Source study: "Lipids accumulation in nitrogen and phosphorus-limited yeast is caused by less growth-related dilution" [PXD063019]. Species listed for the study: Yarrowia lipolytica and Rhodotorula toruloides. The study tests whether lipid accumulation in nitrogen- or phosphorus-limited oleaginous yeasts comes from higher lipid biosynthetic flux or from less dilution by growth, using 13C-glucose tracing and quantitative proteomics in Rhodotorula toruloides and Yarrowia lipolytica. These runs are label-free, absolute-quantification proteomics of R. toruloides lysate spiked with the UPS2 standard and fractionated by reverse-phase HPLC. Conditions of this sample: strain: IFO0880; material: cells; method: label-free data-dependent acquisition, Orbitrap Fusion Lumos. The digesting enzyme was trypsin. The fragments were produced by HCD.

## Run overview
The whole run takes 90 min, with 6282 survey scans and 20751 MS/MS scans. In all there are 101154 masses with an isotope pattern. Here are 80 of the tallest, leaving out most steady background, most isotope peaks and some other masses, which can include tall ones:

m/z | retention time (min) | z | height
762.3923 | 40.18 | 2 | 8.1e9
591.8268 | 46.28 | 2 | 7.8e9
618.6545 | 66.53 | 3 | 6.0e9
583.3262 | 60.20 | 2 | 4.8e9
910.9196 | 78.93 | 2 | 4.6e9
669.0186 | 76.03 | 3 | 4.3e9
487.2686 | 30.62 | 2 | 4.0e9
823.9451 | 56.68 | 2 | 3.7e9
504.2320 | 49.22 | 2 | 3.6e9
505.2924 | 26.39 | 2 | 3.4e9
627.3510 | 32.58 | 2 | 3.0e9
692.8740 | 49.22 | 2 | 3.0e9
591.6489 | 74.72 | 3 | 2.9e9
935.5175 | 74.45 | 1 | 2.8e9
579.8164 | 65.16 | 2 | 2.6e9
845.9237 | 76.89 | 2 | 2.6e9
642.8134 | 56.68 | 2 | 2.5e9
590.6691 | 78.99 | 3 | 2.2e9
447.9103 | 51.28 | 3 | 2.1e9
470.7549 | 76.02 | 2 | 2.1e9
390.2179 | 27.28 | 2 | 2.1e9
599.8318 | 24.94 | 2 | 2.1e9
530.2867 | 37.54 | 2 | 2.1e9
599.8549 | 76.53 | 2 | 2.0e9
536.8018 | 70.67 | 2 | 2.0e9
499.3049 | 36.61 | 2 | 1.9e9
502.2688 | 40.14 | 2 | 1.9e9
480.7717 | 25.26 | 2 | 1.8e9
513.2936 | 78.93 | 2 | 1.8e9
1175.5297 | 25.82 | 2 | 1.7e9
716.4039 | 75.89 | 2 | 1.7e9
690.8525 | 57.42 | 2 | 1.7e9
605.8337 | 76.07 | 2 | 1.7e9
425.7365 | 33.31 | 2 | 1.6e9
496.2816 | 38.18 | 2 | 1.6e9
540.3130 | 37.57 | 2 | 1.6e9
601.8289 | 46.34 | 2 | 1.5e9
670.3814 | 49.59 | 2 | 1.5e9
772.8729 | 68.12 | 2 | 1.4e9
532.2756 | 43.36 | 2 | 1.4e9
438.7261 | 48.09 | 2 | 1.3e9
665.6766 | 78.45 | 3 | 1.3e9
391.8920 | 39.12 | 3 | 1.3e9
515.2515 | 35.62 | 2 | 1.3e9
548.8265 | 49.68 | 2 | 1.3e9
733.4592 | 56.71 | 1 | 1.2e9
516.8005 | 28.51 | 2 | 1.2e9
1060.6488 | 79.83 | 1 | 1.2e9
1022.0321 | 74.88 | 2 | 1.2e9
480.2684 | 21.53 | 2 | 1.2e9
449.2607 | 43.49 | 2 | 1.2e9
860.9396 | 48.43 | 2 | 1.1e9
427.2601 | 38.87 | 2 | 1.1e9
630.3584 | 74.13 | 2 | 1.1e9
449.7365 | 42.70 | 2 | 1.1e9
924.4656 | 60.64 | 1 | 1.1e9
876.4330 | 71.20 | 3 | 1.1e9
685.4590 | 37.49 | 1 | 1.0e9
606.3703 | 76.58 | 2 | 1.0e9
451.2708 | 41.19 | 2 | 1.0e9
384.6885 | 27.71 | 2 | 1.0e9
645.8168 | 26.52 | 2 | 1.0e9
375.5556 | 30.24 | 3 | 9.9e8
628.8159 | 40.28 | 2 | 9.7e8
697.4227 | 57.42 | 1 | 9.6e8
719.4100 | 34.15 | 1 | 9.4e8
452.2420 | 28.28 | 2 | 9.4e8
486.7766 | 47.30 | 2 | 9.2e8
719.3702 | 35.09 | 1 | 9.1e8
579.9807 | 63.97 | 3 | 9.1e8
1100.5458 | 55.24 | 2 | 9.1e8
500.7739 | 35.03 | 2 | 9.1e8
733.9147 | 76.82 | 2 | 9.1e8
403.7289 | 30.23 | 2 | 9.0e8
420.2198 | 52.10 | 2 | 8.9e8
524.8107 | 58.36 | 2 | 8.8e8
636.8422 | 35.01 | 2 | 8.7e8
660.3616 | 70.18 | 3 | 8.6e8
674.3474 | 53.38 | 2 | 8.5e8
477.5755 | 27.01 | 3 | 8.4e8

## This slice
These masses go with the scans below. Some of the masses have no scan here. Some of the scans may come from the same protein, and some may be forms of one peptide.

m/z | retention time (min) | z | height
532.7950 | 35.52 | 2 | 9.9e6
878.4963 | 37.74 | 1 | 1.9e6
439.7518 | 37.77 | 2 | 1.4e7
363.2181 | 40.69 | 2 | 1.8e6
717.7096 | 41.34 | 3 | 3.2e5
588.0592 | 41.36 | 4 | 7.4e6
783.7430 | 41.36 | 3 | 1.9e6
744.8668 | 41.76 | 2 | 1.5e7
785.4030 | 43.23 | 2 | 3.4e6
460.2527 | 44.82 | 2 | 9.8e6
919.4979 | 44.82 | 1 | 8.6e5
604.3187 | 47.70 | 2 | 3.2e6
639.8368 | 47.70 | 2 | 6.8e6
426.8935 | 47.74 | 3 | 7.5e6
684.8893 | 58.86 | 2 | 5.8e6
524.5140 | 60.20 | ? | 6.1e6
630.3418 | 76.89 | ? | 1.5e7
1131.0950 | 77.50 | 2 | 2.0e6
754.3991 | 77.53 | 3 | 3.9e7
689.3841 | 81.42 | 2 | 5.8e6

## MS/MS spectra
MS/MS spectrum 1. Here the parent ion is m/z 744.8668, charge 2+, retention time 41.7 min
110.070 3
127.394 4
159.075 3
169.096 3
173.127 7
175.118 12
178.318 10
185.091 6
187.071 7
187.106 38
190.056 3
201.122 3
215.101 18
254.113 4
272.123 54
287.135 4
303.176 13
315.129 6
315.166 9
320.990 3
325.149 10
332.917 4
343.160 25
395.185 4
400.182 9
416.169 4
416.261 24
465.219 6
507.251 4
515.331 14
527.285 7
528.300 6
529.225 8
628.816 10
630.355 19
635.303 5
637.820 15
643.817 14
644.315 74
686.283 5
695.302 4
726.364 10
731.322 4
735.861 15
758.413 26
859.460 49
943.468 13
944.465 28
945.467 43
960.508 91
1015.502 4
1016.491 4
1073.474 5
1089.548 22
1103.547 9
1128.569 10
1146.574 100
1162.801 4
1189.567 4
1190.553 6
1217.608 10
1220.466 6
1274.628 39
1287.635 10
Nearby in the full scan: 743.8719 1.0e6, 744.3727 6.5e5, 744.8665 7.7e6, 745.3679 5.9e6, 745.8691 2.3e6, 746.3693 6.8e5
Labelled peaks: y1 +R at 175.118 | y2 +Q at 303.176 | y3 +L at 416.261 | y4 +V at 515.331 | y5 +D at 630.355 | y6 +Q at 758.413 | y7 +T at 859.460 | y8 +T at 960.508 | y9 +E at 1089.548 | y10 +G at 1146.574 | y11 +A at 1217.608 | y12 +G at 1274.628 | y12++ at 637.820 | b2 +DV at 215.101 | b3 +G at 272.123 | b4 +A at 343.160 | b5 +G at 400.182 | b6 +E at 529.225 | b8 +TT at 731.322 | b11 +QDV at 1073.474 | y10-H2O at 1128.569 | y12-H2O++ at 628.816 | b3-H2O at 254.113 | b4-H2O at 325.149 | a2 at 187.106 | a4 at 315.166 | prec-H2O++ at 735.861 | internal-GE-CO at 159.075 | internal-GE at 187.071 | internal-GAGE at 315.129
Putative peptide: DVGAGETTQDVLQR (high)
Protein: Proteophosphoglycan ppg4 (FGENESH: predicted gene_1.304, A0A0K3C6G3)

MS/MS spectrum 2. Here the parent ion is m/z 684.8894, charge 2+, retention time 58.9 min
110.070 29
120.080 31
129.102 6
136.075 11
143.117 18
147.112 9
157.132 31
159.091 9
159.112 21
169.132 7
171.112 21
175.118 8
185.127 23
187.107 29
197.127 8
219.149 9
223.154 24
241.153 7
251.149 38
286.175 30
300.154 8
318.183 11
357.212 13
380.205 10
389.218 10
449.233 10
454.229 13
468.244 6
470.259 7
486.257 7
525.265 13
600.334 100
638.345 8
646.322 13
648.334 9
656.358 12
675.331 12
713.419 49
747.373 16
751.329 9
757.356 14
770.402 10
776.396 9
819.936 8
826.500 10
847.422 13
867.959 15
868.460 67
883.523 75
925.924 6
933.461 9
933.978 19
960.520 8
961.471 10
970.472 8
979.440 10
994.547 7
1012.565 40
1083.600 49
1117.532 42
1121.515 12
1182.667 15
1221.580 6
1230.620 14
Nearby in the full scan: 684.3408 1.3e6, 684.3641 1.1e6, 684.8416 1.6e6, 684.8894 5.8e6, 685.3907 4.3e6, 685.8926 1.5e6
Labelled peaks: y1 +K at 147.112 | y6 at 600.334 | y7 +I at 713.419 | y8 +I at 826.500 | y9 +G at 883.523 | y10 +E at 1012.565 | y11 +A at 1083.600 | y12 +V at 1182.667 | b2 +SV at 187.107 | b3 +V at 286.175 | b4 +A at 357.212 | b5 +E at 486.257 | b7 +GI at 656.358 | y1-H2O at 129.102 | y10-H2O at 994.547 | b5-H2O at 468.244 | b6-H2O at 525.265 | b7-H2O at 638.345 | a2 at 159.112 | internal-VA-CO at 143.117 | internal-VA at 171.112 | internal-VAE at 300.154 | internal-PGEAV at 454.229
Putative peptide: SVVAEGIIPGEAVK (high)
Protein: 3-hydroxy-3-methylglutaryl coenzyme A reductase (AAT19DRAFT_9574, A0A2T0A2L5)

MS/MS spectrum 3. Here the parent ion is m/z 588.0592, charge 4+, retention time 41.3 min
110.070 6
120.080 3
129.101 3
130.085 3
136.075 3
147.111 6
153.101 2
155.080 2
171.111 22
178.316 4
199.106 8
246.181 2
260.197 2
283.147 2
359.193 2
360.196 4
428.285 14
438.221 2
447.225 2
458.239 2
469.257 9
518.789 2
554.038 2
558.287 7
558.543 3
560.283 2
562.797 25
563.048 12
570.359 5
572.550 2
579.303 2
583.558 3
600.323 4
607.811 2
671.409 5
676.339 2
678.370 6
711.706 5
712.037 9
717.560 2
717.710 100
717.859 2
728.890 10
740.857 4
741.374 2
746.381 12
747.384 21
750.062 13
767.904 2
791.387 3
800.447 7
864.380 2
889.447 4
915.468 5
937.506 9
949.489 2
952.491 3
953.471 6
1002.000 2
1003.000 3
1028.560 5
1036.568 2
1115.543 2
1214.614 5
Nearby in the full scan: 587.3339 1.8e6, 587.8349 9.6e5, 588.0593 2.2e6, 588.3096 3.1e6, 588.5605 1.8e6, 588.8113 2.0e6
Labelled peaks: y1 +K at 147.111 | y2 +V at 246.181 | y5 +PVQ at 570.359 | y6 +T at 671.409 | y7 +E at 800.447 | y8 +H at 937.506 | y8++ at 469.257 | y9 +V at 1036.568 | y9++ at 518.789 | y10++ +Y at 600.323 | y12++ +GV at 678.370 | y13++ +T at 728.890 | y17++ at 949.489 | y19+++ +PR at 717.710 | y20+++ +P at 750.062 | y20++++ at 562.797 | b2 +TP at 199.106 | b8++ at 447.225 | b15+++ at 560.283 | y1-H2O at 129.101 | y1-NH3 at 130.085 | b7-H2O at 747.384 | b8-H2O++ at 438.221 | a2 at 171.111 | prec-H2O++++ at 583.558 | imm H at 110.070 | imm Y at 136.075 | y20++++ isotope at 563.048
Putative peptide: TPPRPDTQTGVYVHETPVQVK (high)
Protein: Proteophosphoglycan ppg4 (FGENESH: predicted gene_1.304, A0A0K3C6G3)

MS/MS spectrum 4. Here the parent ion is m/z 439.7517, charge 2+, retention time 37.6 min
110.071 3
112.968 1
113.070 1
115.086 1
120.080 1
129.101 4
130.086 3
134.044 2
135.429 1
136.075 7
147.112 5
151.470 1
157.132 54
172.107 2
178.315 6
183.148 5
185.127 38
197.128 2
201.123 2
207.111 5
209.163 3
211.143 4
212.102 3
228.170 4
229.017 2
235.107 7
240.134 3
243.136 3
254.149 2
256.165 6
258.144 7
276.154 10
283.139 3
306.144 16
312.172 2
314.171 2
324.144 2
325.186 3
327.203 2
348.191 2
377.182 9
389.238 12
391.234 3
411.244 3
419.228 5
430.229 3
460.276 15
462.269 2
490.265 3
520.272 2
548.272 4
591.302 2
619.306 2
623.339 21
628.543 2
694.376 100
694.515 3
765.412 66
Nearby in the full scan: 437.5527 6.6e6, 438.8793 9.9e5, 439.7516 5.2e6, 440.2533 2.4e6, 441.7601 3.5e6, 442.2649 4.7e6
Labelled peaks: y1 +K at 147.112 | y2 +E at 276.154 | y3 +L at 389.238 | y4 +A at 460.276 | y5 +Y at 623.339 | y5++ at 312.172 | y6 +A at 694.376 | y7 +A at 765.412 | b2 +LA at 185.127 | b3 +A at 256.165 | b4 +Y at 419.228 | b5 +A at 490.265 | y1-H2O at 129.101 | y1-NH3 at 130.086 | y2-H2O at 258.144 | a2 at 157.132 | a3 at 228.170 | a4 at 391.234 | a5 at 462.269 | internal-AY-CO at 207.111 | internal-AY at 235.107 | internal-AAY at 306.144 | internal-ALE at 314.171 | internal-YAL at 348.191 | internal-AAYA at 377.182 | imm Y at 136.075
Putative peptide: LAAYALEK (high)
Protein: 3-hydroxy-3-methylglutaryl coenzyme A reductase (AAT19DRAFT_9574, A0A2T0A2L5)

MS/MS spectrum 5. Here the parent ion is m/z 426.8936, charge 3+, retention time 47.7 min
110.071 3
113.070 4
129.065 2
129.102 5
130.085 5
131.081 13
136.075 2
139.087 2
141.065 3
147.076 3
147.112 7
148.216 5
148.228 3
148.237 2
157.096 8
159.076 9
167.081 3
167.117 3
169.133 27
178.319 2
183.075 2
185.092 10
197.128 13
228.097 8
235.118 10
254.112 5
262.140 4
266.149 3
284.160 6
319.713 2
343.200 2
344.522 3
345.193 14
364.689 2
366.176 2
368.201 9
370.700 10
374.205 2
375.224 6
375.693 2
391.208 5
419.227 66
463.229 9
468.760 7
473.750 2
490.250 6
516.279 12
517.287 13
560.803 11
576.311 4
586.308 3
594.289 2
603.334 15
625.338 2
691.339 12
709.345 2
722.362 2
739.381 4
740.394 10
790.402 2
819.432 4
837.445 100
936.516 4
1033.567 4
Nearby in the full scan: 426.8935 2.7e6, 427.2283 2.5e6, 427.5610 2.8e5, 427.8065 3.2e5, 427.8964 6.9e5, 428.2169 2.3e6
Labelled peaks: y1 +K at 147.112 | y2 +D at 262.140 | y3 +L at 375.224 | y4 +D at 490.250 | y5 +L at 603.334 | y6 +H at 740.394 | y6++ at 370.700 | y7 +P at 837.445 | y7++ at 419.227 | y8 +V at 936.516 | y8++ at 468.760 | y9 +P at 1033.567 | y9++ at 517.287 | y9+++ at 345.193 | y10++ +S at 560.803 | y10+++ at 374.205 | b2 +AS at 159.076 | y1-H2O at 129.102 | y1-NH3 at 130.085 | y5-NH3 at 586.308 | y7-H2O at 819.432 | b2-H2O at 141.065 | b3-H2O at 228.097 | a2 at 131.081 | internal-SP-CO at 157.096 | internal-SP-H2O at 167.081 | internal-PV-CO at 169.133 | internal-SP at 185.092 | internal-PV at 197.128 | internal-PH at 235.118 | internal-SPV-H2O at 266.149 | internal-SPV at 284.160 | internal-HLD at 366.176 | internal-PHLD at 463.229 | internal-PHLDL at 576.311 | internal-PHLDLD at 691.339 | imm H at 110.071
Putative peptide: ASSPVPHLDLDK (high)
Protein: phosphatidate phosphatase (FGENESH: predicted gene_2.504, A0A0K3C714)

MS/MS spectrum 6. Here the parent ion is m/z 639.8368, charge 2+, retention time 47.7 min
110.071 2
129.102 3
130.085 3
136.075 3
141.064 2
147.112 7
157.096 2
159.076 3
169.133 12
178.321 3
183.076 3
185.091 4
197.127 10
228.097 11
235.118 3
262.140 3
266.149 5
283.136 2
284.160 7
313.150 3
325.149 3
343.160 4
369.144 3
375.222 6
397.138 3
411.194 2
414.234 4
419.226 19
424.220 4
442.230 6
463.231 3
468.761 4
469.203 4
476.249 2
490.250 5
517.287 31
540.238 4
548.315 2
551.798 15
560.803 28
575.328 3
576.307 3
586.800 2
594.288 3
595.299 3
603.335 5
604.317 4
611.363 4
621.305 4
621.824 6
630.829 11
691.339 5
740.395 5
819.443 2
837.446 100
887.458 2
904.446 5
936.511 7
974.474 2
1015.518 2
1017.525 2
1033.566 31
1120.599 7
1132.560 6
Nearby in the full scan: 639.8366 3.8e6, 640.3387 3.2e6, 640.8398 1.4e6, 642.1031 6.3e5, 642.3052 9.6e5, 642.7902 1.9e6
Same neutral mass as scan 5, in a different charge state and at about the same time. Shared peaks include scan 5's y6, y7, y7++, y8, y8++, y9, y9++ and y10++.
Labelled peaks: y1 +K at 147.112 | y2 +D at 262.140 | y3 +L at 375.222 | y4 +D at 490.250 | y5 +L at 603.335 | y6 +H at 740.395 | y7 +P at 837.446 | y7++ at 419.226 | y8 +V at 936.511 | y8++ at 468.761 | y9 +P at 1033.566 | y9++ at 517.287 | y10 +S at 1120.599 | y10++ at 560.803 | y11++ +S at 604.317 | b2 +AS at 159.076 | b4 +SP at 343.160 | b5 +V at 442.230 | b9 at 904.446 | b10 +L at 1017.525 | b11 +D at 1132.560 | y1-H2O at 129.102 | y1-NH3 at 130.085 | y7-H2O at 819.443 | y10-H2O++ at 551.798 | b2-H2O at 141.064 | b3-H2O at 228.097 | b4-H2O at 325.149 | b5-H2O at 424.220 | a5 at 414.234 | prec-H2O++ at 630.829 | internal-SP-CO at 157.096 | internal-PV-CO at 169.133 | internal-SP at 185.091 | internal-PV at 197.127 | internal-PH at 235.118 | internal-SPV-H2O at 266.149 | internal-SPV at 284.160 | internal-PHLD at 463.231 | internal-PHLDLD at 691.339 | imm H at 110.071
Putative peptide: ASSPVPHLDLDK (high)
Protein: phosphatidate phosphatase (FGENESH: predicted gene_2.504, A0A0K3C714)

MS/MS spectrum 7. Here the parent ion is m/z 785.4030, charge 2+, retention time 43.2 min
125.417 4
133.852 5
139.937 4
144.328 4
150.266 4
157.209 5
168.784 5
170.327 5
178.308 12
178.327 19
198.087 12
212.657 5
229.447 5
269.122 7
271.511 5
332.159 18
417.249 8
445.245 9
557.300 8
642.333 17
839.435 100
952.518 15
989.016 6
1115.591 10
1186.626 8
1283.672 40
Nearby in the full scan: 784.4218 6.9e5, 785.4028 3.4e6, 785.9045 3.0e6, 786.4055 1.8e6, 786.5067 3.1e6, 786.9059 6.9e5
Labelled peaks: y5 at 557.300 | y8 +PGQ at 839.435 | y9 +I at 952.518 | y10 +Y at 1115.591 | y11 +A at 1186.626 | y12 +P at 1283.672 | y12++ at 642.333 | b3-H2O at 198.087 | b4-H2O at 269.122 | internal-PAY at 332.159 | internal-PAYI at 445.245
Putative peptide: GASAPAYIPGQPTSPR (fairly high)
Protein: BY PROTMAP: gi|472581655|gb|EMS19378.1| Frequency clock protein [Rhodosporidium toruloides NP11] gi|647398382|emb|CDR42241.1| RHTO0S06e11408g1_1 [Rhodosporidium toruloides] (FGENESH: predicted gene_3.638, A0A0K3CGP7)

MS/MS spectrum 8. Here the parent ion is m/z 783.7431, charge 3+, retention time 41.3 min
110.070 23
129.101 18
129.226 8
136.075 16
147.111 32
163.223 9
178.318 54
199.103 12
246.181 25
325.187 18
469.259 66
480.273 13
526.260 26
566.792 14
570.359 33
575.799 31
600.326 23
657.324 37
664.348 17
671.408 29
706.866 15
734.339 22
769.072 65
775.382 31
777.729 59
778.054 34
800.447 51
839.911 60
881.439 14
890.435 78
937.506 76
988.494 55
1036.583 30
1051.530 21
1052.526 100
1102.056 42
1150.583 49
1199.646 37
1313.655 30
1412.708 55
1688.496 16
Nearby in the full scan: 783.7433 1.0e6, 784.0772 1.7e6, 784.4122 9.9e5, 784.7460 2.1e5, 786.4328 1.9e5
Same neutral mass as scan 3, at another charge and at about the same time. Recurring here: scan 3's y2, y5, y6, y7, y8, y8++, y9 and y10++.
Labelled peaks: y1 +K at 147.111 | y2 +V at 246.181 | y5 +PVQ at 570.359 | y6 +T at 671.408 | y7 +E at 800.447 | y8 +H at 937.506 | y8++ at 469.259 | y9 +V at 1036.583 | y10 +Y at 1199.646 | y10++ at 600.326 | b6 at 664.348 | b10 at 1051.530 | b10++ at 526.260 | b11 +V at 1150.583 | b11++ at 575.799 | b12 +Y at 1313.655 | b12++ at 657.324 | b13 +V at 1412.708 | b13++ at 706.866 | b14++ +H at 775.382 | b15++ +E at 839.911 | b16++ +T at 890.435 | b18++ +PV at 988.494 | b19++ +Q at 1052.526 | b20++ +V at 1102.056 | y1-H2O at 129.101 | b11-H2O++ at 566.792 | b16-H2O++ at 881.439 | prec-H2O+++ at 777.729 | prec-NH3+++ at 778.054 | internal-PVQ at 325.187 | imm H at 110.070 | imm Y at 136.075
Putative peptide: TPPRPDTQTGVYVHETPVQVK (high)
Protein: Proteophosphoglycan ppg4 (FGENESH: predicted gene_1.304, A0A0K3C6G3)

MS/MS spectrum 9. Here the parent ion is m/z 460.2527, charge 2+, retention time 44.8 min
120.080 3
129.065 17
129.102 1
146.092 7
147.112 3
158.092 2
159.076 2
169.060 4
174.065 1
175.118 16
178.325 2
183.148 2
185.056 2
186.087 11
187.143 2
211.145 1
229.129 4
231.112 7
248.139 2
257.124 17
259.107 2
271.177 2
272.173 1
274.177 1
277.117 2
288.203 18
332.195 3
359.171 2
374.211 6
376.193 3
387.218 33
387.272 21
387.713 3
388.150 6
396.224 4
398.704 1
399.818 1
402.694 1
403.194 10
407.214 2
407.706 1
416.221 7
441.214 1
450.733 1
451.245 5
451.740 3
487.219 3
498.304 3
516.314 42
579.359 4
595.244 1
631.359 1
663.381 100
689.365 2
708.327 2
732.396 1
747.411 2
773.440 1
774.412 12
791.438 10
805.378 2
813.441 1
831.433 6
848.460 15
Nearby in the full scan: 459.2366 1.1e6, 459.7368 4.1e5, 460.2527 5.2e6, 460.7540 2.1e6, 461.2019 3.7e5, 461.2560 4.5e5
Labelled peaks: y1 +R at 175.118 | y2 +L at 288.203 | y3 +V at 387.272 | y4 +E at 516.314 | y5 +F at 663.381 | y5++ at 332.195 | y6 +Q at 791.438 | y6++ at 396.224 | y7 +G at 848.460 | b2 +AG at 129.065 | b3 +Q at 257.124 | y1-NH3 at 158.092 | y2-NH3 at 271.177 | y4-H2O at 498.304 | y6-NH3 at 774.412 | y6-H2O++ at 387.218 | y6-NH3++ at 387.713 | y7-NH3 at 831.433 | y7-NH3++ at 416.221 | a3 at 229.129 | prec-H2O++ at 451.245 | prec-NH3++ at 451.740 | internal-GQ at 186.087 | internal-FE-H2O at 259.107 | internal-FE at 277.117 | imm F at 120.080
Putative peptide: AGQFEVLR (high)
Protein: Cytochrome oxidase complex assembly protein 1-domain containing protein (FGENESH: predicted gene_5.374, A0A0K3CDI0)

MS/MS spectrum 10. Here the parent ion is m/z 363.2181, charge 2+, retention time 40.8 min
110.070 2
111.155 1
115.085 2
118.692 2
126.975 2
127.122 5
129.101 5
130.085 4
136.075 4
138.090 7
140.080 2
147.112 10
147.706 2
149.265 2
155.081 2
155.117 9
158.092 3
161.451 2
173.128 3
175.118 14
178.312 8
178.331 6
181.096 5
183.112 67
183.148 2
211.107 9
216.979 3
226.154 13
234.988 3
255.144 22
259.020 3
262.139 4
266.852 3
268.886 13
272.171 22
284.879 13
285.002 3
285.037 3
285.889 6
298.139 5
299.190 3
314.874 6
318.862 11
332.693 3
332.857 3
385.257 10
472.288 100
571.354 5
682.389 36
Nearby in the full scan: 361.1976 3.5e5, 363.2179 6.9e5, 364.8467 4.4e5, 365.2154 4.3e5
Labelled peaks: y1 +R at 175.118 | y2 +P at 272.171 | y4 +LS at 472.288 | y5 +V at 571.354 | b2 +GP at 155.081 | y1-NH3 at 158.092 | y2-NH3 at 255.144 | a3 at 226.154
Putative peptide: GPVLSPR (very low)
Protein: Dynein heavy chain, cytoplasmic (B0I71DRAFT_102111, A0A371C0T6, Yarrowia lipolytica), if the peptide is right

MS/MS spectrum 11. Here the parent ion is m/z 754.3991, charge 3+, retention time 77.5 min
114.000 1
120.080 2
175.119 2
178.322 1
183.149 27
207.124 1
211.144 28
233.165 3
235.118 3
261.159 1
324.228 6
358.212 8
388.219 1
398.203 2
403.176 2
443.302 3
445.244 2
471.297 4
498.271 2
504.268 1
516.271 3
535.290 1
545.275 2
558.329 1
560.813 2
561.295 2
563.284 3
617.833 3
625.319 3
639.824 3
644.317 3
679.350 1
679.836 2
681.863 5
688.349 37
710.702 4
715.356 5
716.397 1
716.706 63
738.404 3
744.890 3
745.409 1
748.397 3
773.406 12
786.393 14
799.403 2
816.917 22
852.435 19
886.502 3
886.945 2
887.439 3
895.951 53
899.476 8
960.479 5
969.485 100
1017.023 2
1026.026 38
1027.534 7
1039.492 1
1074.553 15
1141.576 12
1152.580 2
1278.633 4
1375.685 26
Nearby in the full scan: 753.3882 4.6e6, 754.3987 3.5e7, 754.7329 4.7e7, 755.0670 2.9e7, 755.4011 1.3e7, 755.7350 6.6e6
Labelled peaks: y1 +R at 175.119 | y2 +C(+125.05) at 403.176 | y4 +QI at 644.317 | y5 +A at 715.356 | y6 +A at 786.393 | y7 +I at 899.476 | y8 +Q at 1027.534 | y9 +N at 1141.576 | y10 +H at 1278.633 | y10++ at 639.824 | y11 +P at 1375.685 | y11++ at 688.349 | y12++ +L at 744.890 | y14++ +SG at 816.917 | y15++ +A at 852.435 | y16++ +S at 895.951 | y17++ +F at 969.485 | y18++ +I at 1026.026 | y19++ +P at 1074.553 | y19+++ at 716.706 | b2 +IP at 211.144 | b3 +I at 324.228 | b4 +F at 471.297 | b5 +S at 558.329 | b7 +AS at 716.397 | b9 +GL at 886.502 | b11++ +PH at 560.813 | b12++ +N at 617.833 | b13++ +Q at 681.863 | b14++ +I at 738.404 | y11-NH3++ at 679.836 | y16-H2O++ at 886.945 | y16-NH3++ at 887.439 | y17-H2O++ at 960.479 | y18-H2O++ at 1017.023 | a2 at 183.149 | a4 at 443.302 | prec-H2O+++ at 748.397 | internal-PH-CO at 207.124 | internal-IF-CO at 233.165 | internal-PH at 235.118 | internal-IF at 261.159 | internal-PIF at 358.212 | internal-PIFS at 445.244 | imm F at 120.080
Putative peptide: IPIFSASGLPHNQIAAQIC(+125.05)R (high)
Protein: Vacuolar proton pump subunit B (RHTO0S_20e00298g, A0A061BL90)

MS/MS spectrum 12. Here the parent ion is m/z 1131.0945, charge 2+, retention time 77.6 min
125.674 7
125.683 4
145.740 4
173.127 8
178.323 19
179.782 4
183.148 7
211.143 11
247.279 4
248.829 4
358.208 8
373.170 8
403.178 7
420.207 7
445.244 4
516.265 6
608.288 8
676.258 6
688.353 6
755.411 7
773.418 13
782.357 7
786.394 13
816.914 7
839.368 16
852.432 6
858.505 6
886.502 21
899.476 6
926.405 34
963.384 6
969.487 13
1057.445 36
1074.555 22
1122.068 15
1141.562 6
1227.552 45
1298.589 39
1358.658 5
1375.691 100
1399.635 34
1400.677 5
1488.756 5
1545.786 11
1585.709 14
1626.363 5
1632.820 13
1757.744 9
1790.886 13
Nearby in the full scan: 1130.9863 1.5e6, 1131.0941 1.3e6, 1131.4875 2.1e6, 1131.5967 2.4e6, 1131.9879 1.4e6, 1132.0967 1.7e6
The same neutral mass as scan 11, in a different charge state and at about the same time. The peaks in common include that scan's y7, y9, y11, y11++, y14++, y15++, y17++ and y19++.
Labelled peaks: y2 +C(+125.05)R at 403.178 | y3 +I at 516.265 | y6 +AAQ at 786.394 | y7 +I at 899.476 | y9 +NQ at 1141.562 | y11 +PH at 1375.691 | y11++ at 688.353 | y12 +L at 1488.756 | y13 +G at 1545.786 | y14 +S at 1632.820 | y14++ at 816.914 | y15++ +A at 852.432 | y16 +S at 1790.886 | y17++ +F at 969.487 | y19++ +PI at 1074.555 | b2 +IP at 211.143 | b8 at 773.418 | b9 +L at 886.502 | y11-NH3 at 1358.658 | b8-H2O at 755.411 | a2 at 183.148 | a9 at 858.505 | internal-PIFS at 445.244
Putative peptide: IPIFSASGLPHNQIAAQIC(+125.05)R (high)
Protein: Vacuolar proton pump subunit B (RHTO0S_20e00298g, A0A061BL90)

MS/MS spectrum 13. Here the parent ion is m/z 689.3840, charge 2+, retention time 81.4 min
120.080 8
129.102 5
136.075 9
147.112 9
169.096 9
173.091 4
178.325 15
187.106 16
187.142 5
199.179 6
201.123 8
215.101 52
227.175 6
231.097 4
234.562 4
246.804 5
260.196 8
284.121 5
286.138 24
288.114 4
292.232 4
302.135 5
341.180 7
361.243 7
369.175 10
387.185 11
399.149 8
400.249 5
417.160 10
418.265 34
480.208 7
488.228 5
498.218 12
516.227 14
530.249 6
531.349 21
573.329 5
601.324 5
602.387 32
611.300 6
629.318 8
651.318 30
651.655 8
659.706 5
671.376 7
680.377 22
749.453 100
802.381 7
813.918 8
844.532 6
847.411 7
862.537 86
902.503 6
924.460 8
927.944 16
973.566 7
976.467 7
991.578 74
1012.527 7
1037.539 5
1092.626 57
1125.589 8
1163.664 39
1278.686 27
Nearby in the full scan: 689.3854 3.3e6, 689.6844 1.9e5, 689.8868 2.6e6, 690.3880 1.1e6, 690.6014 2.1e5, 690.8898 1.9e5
Labelled peaks: y1 +K at 147.112 | y2 +I at 260.196 | y3 +T at 361.243 | y4 +G at 418.265 | y5 +I at 531.349 | y6 +A at 602.387 | y7 +F at 749.453 | y8 +I at 862.537 | y9 +E at 991.578 | y10 +T at 1092.626 | y11 +A at 1163.664 | y12 +D at 1278.686 | b2 +VD at 215.101 | b3 +A at 286.138 | b4 +T at 387.185 | b5 +E at 516.227 | b6 +I at 629.318 | b8 +FA at 847.411 | y1-H2O at 129.102 | y8-H2O at 844.532 | y9-H2O at 973.566 | y11-H2O++ at 573.329 | b4-H2O at 369.175 | b5-H2O at 498.218 | b6-H2O at 611.300 | a2 at 187.106 | prec-H2O++ at 680.377 | internal-AT at 173.091 | internal-TE at 231.097 | internal-ATE-H2O at 284.121 | internal-ATE at 302.135 | internal-DATE at 417.160 | imm F at 120.080
Putative peptide: VDATEIFAIGTIK (high)
Protein: RHTO0S21e02696g1_1 (FGENESH: predicted gene_9.1, A0A061BG80)

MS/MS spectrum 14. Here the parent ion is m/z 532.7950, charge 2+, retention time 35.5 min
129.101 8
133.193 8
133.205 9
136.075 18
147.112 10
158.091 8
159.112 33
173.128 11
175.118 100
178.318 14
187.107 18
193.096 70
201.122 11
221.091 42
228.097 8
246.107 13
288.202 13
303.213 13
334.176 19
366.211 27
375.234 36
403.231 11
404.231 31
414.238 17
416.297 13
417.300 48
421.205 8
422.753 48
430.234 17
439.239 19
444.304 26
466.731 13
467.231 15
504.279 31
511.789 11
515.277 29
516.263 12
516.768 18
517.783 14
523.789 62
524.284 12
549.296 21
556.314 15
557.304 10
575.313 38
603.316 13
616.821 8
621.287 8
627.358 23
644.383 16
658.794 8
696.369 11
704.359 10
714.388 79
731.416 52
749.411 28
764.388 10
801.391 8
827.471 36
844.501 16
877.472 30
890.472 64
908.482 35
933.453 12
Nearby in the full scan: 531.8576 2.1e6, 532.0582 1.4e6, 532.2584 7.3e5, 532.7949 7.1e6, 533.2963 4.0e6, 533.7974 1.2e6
Labelled peaks: y1 +R at 175.118 | y3 +LR at 444.304 | y5 +AE at 644.383 | y6 +S at 731.416 | y6++ at 366.211 | y7 +L at 844.501 | y7++ at 422.753 | y8++ +Y at 504.279 | b2 +GY at 221.091 | b3 +L at 334.176 | b4 +S at 421.205 | b6 +AE at 621.287 | b8 +LR at 890.472 | y1-NH3 at 158.091 | y4-NH3 at 556.314 | y5-NH3 at 627.358 | y6-NH3 at 714.388 | y7-NH3 at 827.471 | y7-NH3++ at 414.238 | a2 at 193.096 | prec-H2O++ at 523.789 | prec-NH3++ at 524.284 | internal-LS-CO at 173.128 | internal-LS at 201.122 | imm Y at 136.075
Putative peptide: GYLSAELRR (high)
Protein: RHTO0S21e02696g1_1 (FGENESH: predicted gene_9.1, A0A061BG80)

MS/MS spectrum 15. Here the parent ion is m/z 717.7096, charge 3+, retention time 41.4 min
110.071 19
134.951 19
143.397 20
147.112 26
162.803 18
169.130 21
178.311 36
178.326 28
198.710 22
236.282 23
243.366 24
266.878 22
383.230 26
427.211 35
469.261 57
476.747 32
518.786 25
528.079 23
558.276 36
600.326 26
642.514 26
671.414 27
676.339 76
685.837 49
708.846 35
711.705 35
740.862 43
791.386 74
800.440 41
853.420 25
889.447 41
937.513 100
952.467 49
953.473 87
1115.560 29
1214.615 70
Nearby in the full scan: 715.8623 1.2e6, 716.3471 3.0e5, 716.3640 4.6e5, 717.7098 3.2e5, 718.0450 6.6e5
Compared with scan 8, this peptide measures about 198.10 Da lighter. The two peak together, so the shorter may have broken off the longer in the ion source. The peaks in common include scan 8's y1, y6, y7, y8, y8++ and y10++. Moved by the same mass, divided by the ion's charge: scan 8's b10 to 853.420 (b8 here), b10++ to 427.211 (b8++ here), b11 to 952.467 (b9 here), b11++ to 476.747 (b9++ here), b12 to 1115.560 (b10 here).
Labelled peaks: y1 +K at 147.112 | y6 at 671.414 | y7 +E at 800.440 | y8 +H at 937.513 | y8++ at 469.261 | y9++ +V at 518.786 | y10++ +Y at 600.326 | b8 at 853.420 | b8++ at 427.211 | b9 +V at 952.467 | b9++ at 476.747 | b10 +Y at 1115.560 | b10++ at 558.276 | b11 +V at 1214.615 | b12++ +H at 676.339 | b13++ +E at 740.862 | b14++ +T at 791.386 | b16++ +PV at 889.447 | b17++ +Q at 953.473 | prec-H2O+++ at 711.705 | imm H at 110.071
Putative peptide: PRPDTQTGVYVHETPVQVK (high)
Protein: Proteophosphoglycan ppg4 (FGENESH: predicted gene_1.304, A0A0K3C6G3)

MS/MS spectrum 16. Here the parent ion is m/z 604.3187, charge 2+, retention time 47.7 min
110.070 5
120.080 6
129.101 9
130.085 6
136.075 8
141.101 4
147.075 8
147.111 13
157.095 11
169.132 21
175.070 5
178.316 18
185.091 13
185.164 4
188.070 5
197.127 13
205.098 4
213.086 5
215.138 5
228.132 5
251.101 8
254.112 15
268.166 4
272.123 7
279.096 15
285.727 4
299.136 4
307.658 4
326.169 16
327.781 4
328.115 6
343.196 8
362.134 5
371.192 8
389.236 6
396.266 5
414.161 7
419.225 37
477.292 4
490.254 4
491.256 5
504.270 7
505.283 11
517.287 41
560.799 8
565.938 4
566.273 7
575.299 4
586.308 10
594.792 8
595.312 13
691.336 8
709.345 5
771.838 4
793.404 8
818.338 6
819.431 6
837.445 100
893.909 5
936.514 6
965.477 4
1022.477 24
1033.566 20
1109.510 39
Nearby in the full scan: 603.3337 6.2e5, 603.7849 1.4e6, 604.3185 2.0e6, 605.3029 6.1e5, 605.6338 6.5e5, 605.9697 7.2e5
Against scan 5, the neutral mass is about 71.04 Da lighter. Recurring here: that scan's y1, y4, y7, y7++, y8, y9, y9++ and y10++.
Labelled peaks: y1 +K at 147.111 | y4 +DLD at 490.254 | y7 +PHL at 837.445 | y7++ at 419.225 | y8 +V at 936.514 | y9 +P at 1033.566 | y9++ at 517.287 | y10++ +S at 560.799 | b2 +SS at 175.070 | b3 +P at 272.123 | b4 +V at 371.192 | y1-H2O at 129.101 | y1-NH3 at 130.085 | y5-NH3 at 586.308 | y7-H2O at 819.431 | b3-H2O at 254.112 | a2 at 147.075 | a4 at 343.196 | prec-H2O++ at 595.312 | internal-SP-CO at 157.095 | internal-PV-CO at 169.132 | internal-SP at 185.091 | internal-PV at 197.127 | internal-PHLDLD at 691.336 | imm H at 110.070
Putative peptide: SSPVPHLDLDK (high)
Protein: phosphatidate phosphatase (FGENESH: predicted gene_2.504, A0A0K3C714)

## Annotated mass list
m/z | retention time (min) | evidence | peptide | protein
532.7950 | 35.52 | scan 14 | GYLSAELRR | RHTO0S21e02696g1_1 (A0A061BG80)
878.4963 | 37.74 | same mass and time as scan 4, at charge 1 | LAAYALEK | 3-hydroxy-3-methylglutaryl coenzyme A reductase (A0A2T0A2L5)
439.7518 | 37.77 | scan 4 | LAAYALEK | 3-hydroxy-3-methylglutaryl coenzyme A reductase (A0A2T0A2L5)
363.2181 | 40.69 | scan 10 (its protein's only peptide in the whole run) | GPVLSPR (only a guess) | Dynein heavy chain, cytoplasmic (A0A371C0T6), if the peptide is right (rests on one peptide)
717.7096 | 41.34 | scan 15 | PRPDTQTGVYVHETPVQVK | Proteophosphoglycan ppg4 (A0A0K3C6G3)
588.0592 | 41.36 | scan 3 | TPPRPDTQTGVYVHETPVQVK | Proteophosphoglycan ppg4 (A0A0K3C6G3)
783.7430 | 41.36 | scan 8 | TPPRPDTQTGVYVHETPVQVK | Proteophosphoglycan ppg4 (A0A0K3C6G3)
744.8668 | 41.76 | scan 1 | DVGAGETTQDVLQR | Proteophosphoglycan ppg4 (A0A0K3C6G3)
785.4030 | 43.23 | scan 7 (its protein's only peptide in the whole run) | GASAPAYIPGQPTSPR | BY PROTMAP: gi|472581655|gb|EMS19378.1| Frequency clock protein [Rhodosporidium toruloides NP11] gi|647398382|emb|CDR42241.1| RHTO0S06e11408g1_1 [Rhodosporidium toruloides] (A0A0K3CGP7) (rests on one peptide)
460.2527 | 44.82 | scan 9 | AGQFEVLR | Cytochrome oxidase complex assembly protein 1-domain containing protein (A0A0K3CDI0)
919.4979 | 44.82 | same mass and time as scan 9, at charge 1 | AGQFEVLR | Cytochrome oxidase complex assembly protein 1-domain containing protein (A0A0K3CDI0)
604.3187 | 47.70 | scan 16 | SSPVPHLDLDK | phosphatidate phosphatase (A0A0K3C714)
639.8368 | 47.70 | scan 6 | ASSPVPHLDLDK | phosphatidate phosphatase (A0A0K3C714)
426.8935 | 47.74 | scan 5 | ASSPVPHLDLDK | phosphatidate phosphatase (A0A0K3C714)
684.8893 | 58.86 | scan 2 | SVVAEGIIPGEAVK | 3-hydroxy-3-methylglutaryl coenzyme A reductase (A0A2T0A2L5)
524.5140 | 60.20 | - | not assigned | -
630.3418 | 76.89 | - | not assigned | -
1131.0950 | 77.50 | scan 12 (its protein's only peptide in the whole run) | IPIFSASGLPHNQIAAQIC(+125.05)R | Vacuolar proton pump subunit B (A0A061BL90) (rests on one peptide)
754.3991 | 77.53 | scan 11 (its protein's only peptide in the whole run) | IPIFSASGLPHNQIAAQIC(+125.05)R | Vacuolar proton pump subunit B (A0A061BL90) (rests on one peptide)
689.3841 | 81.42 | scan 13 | VDATEIFAIGTIK | RHTO0S21e02696g1_1 (A0A061BG80)

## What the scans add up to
- Scans 1, 3, 8 and 15: 3 peptides of Proteophosphoglycan ppg4 (FGENESH: predicted gene_1.304, A0A0K3C6G3). These scans cover residues 285-305 and 566-579 of its 682 residues.
- Scans 2 and 4: 2 peptides of 3-hydroxy-3-methylglutaryl coenzyme A reductase (AAT19DRAFT_9574, A0A2T0A2L5). These scans cover residues 879-886 and 1110-1123 of its 1313 residues.
- Scans 5, 6 and 16: 2 peptides of phosphatidate phosphatase (FGENESH: predicted gene_2.504, A0A0K3C714). These scans cover residues 463-474 of its 1133 residues.
- Scans 13 and 14: 2 peptides of RHTO0S21e02696g1_1 (FGENESH: predicted gene_9.1, A0A061BG80). These scans cover residues 24-32 and 157-169 of its 177 residues.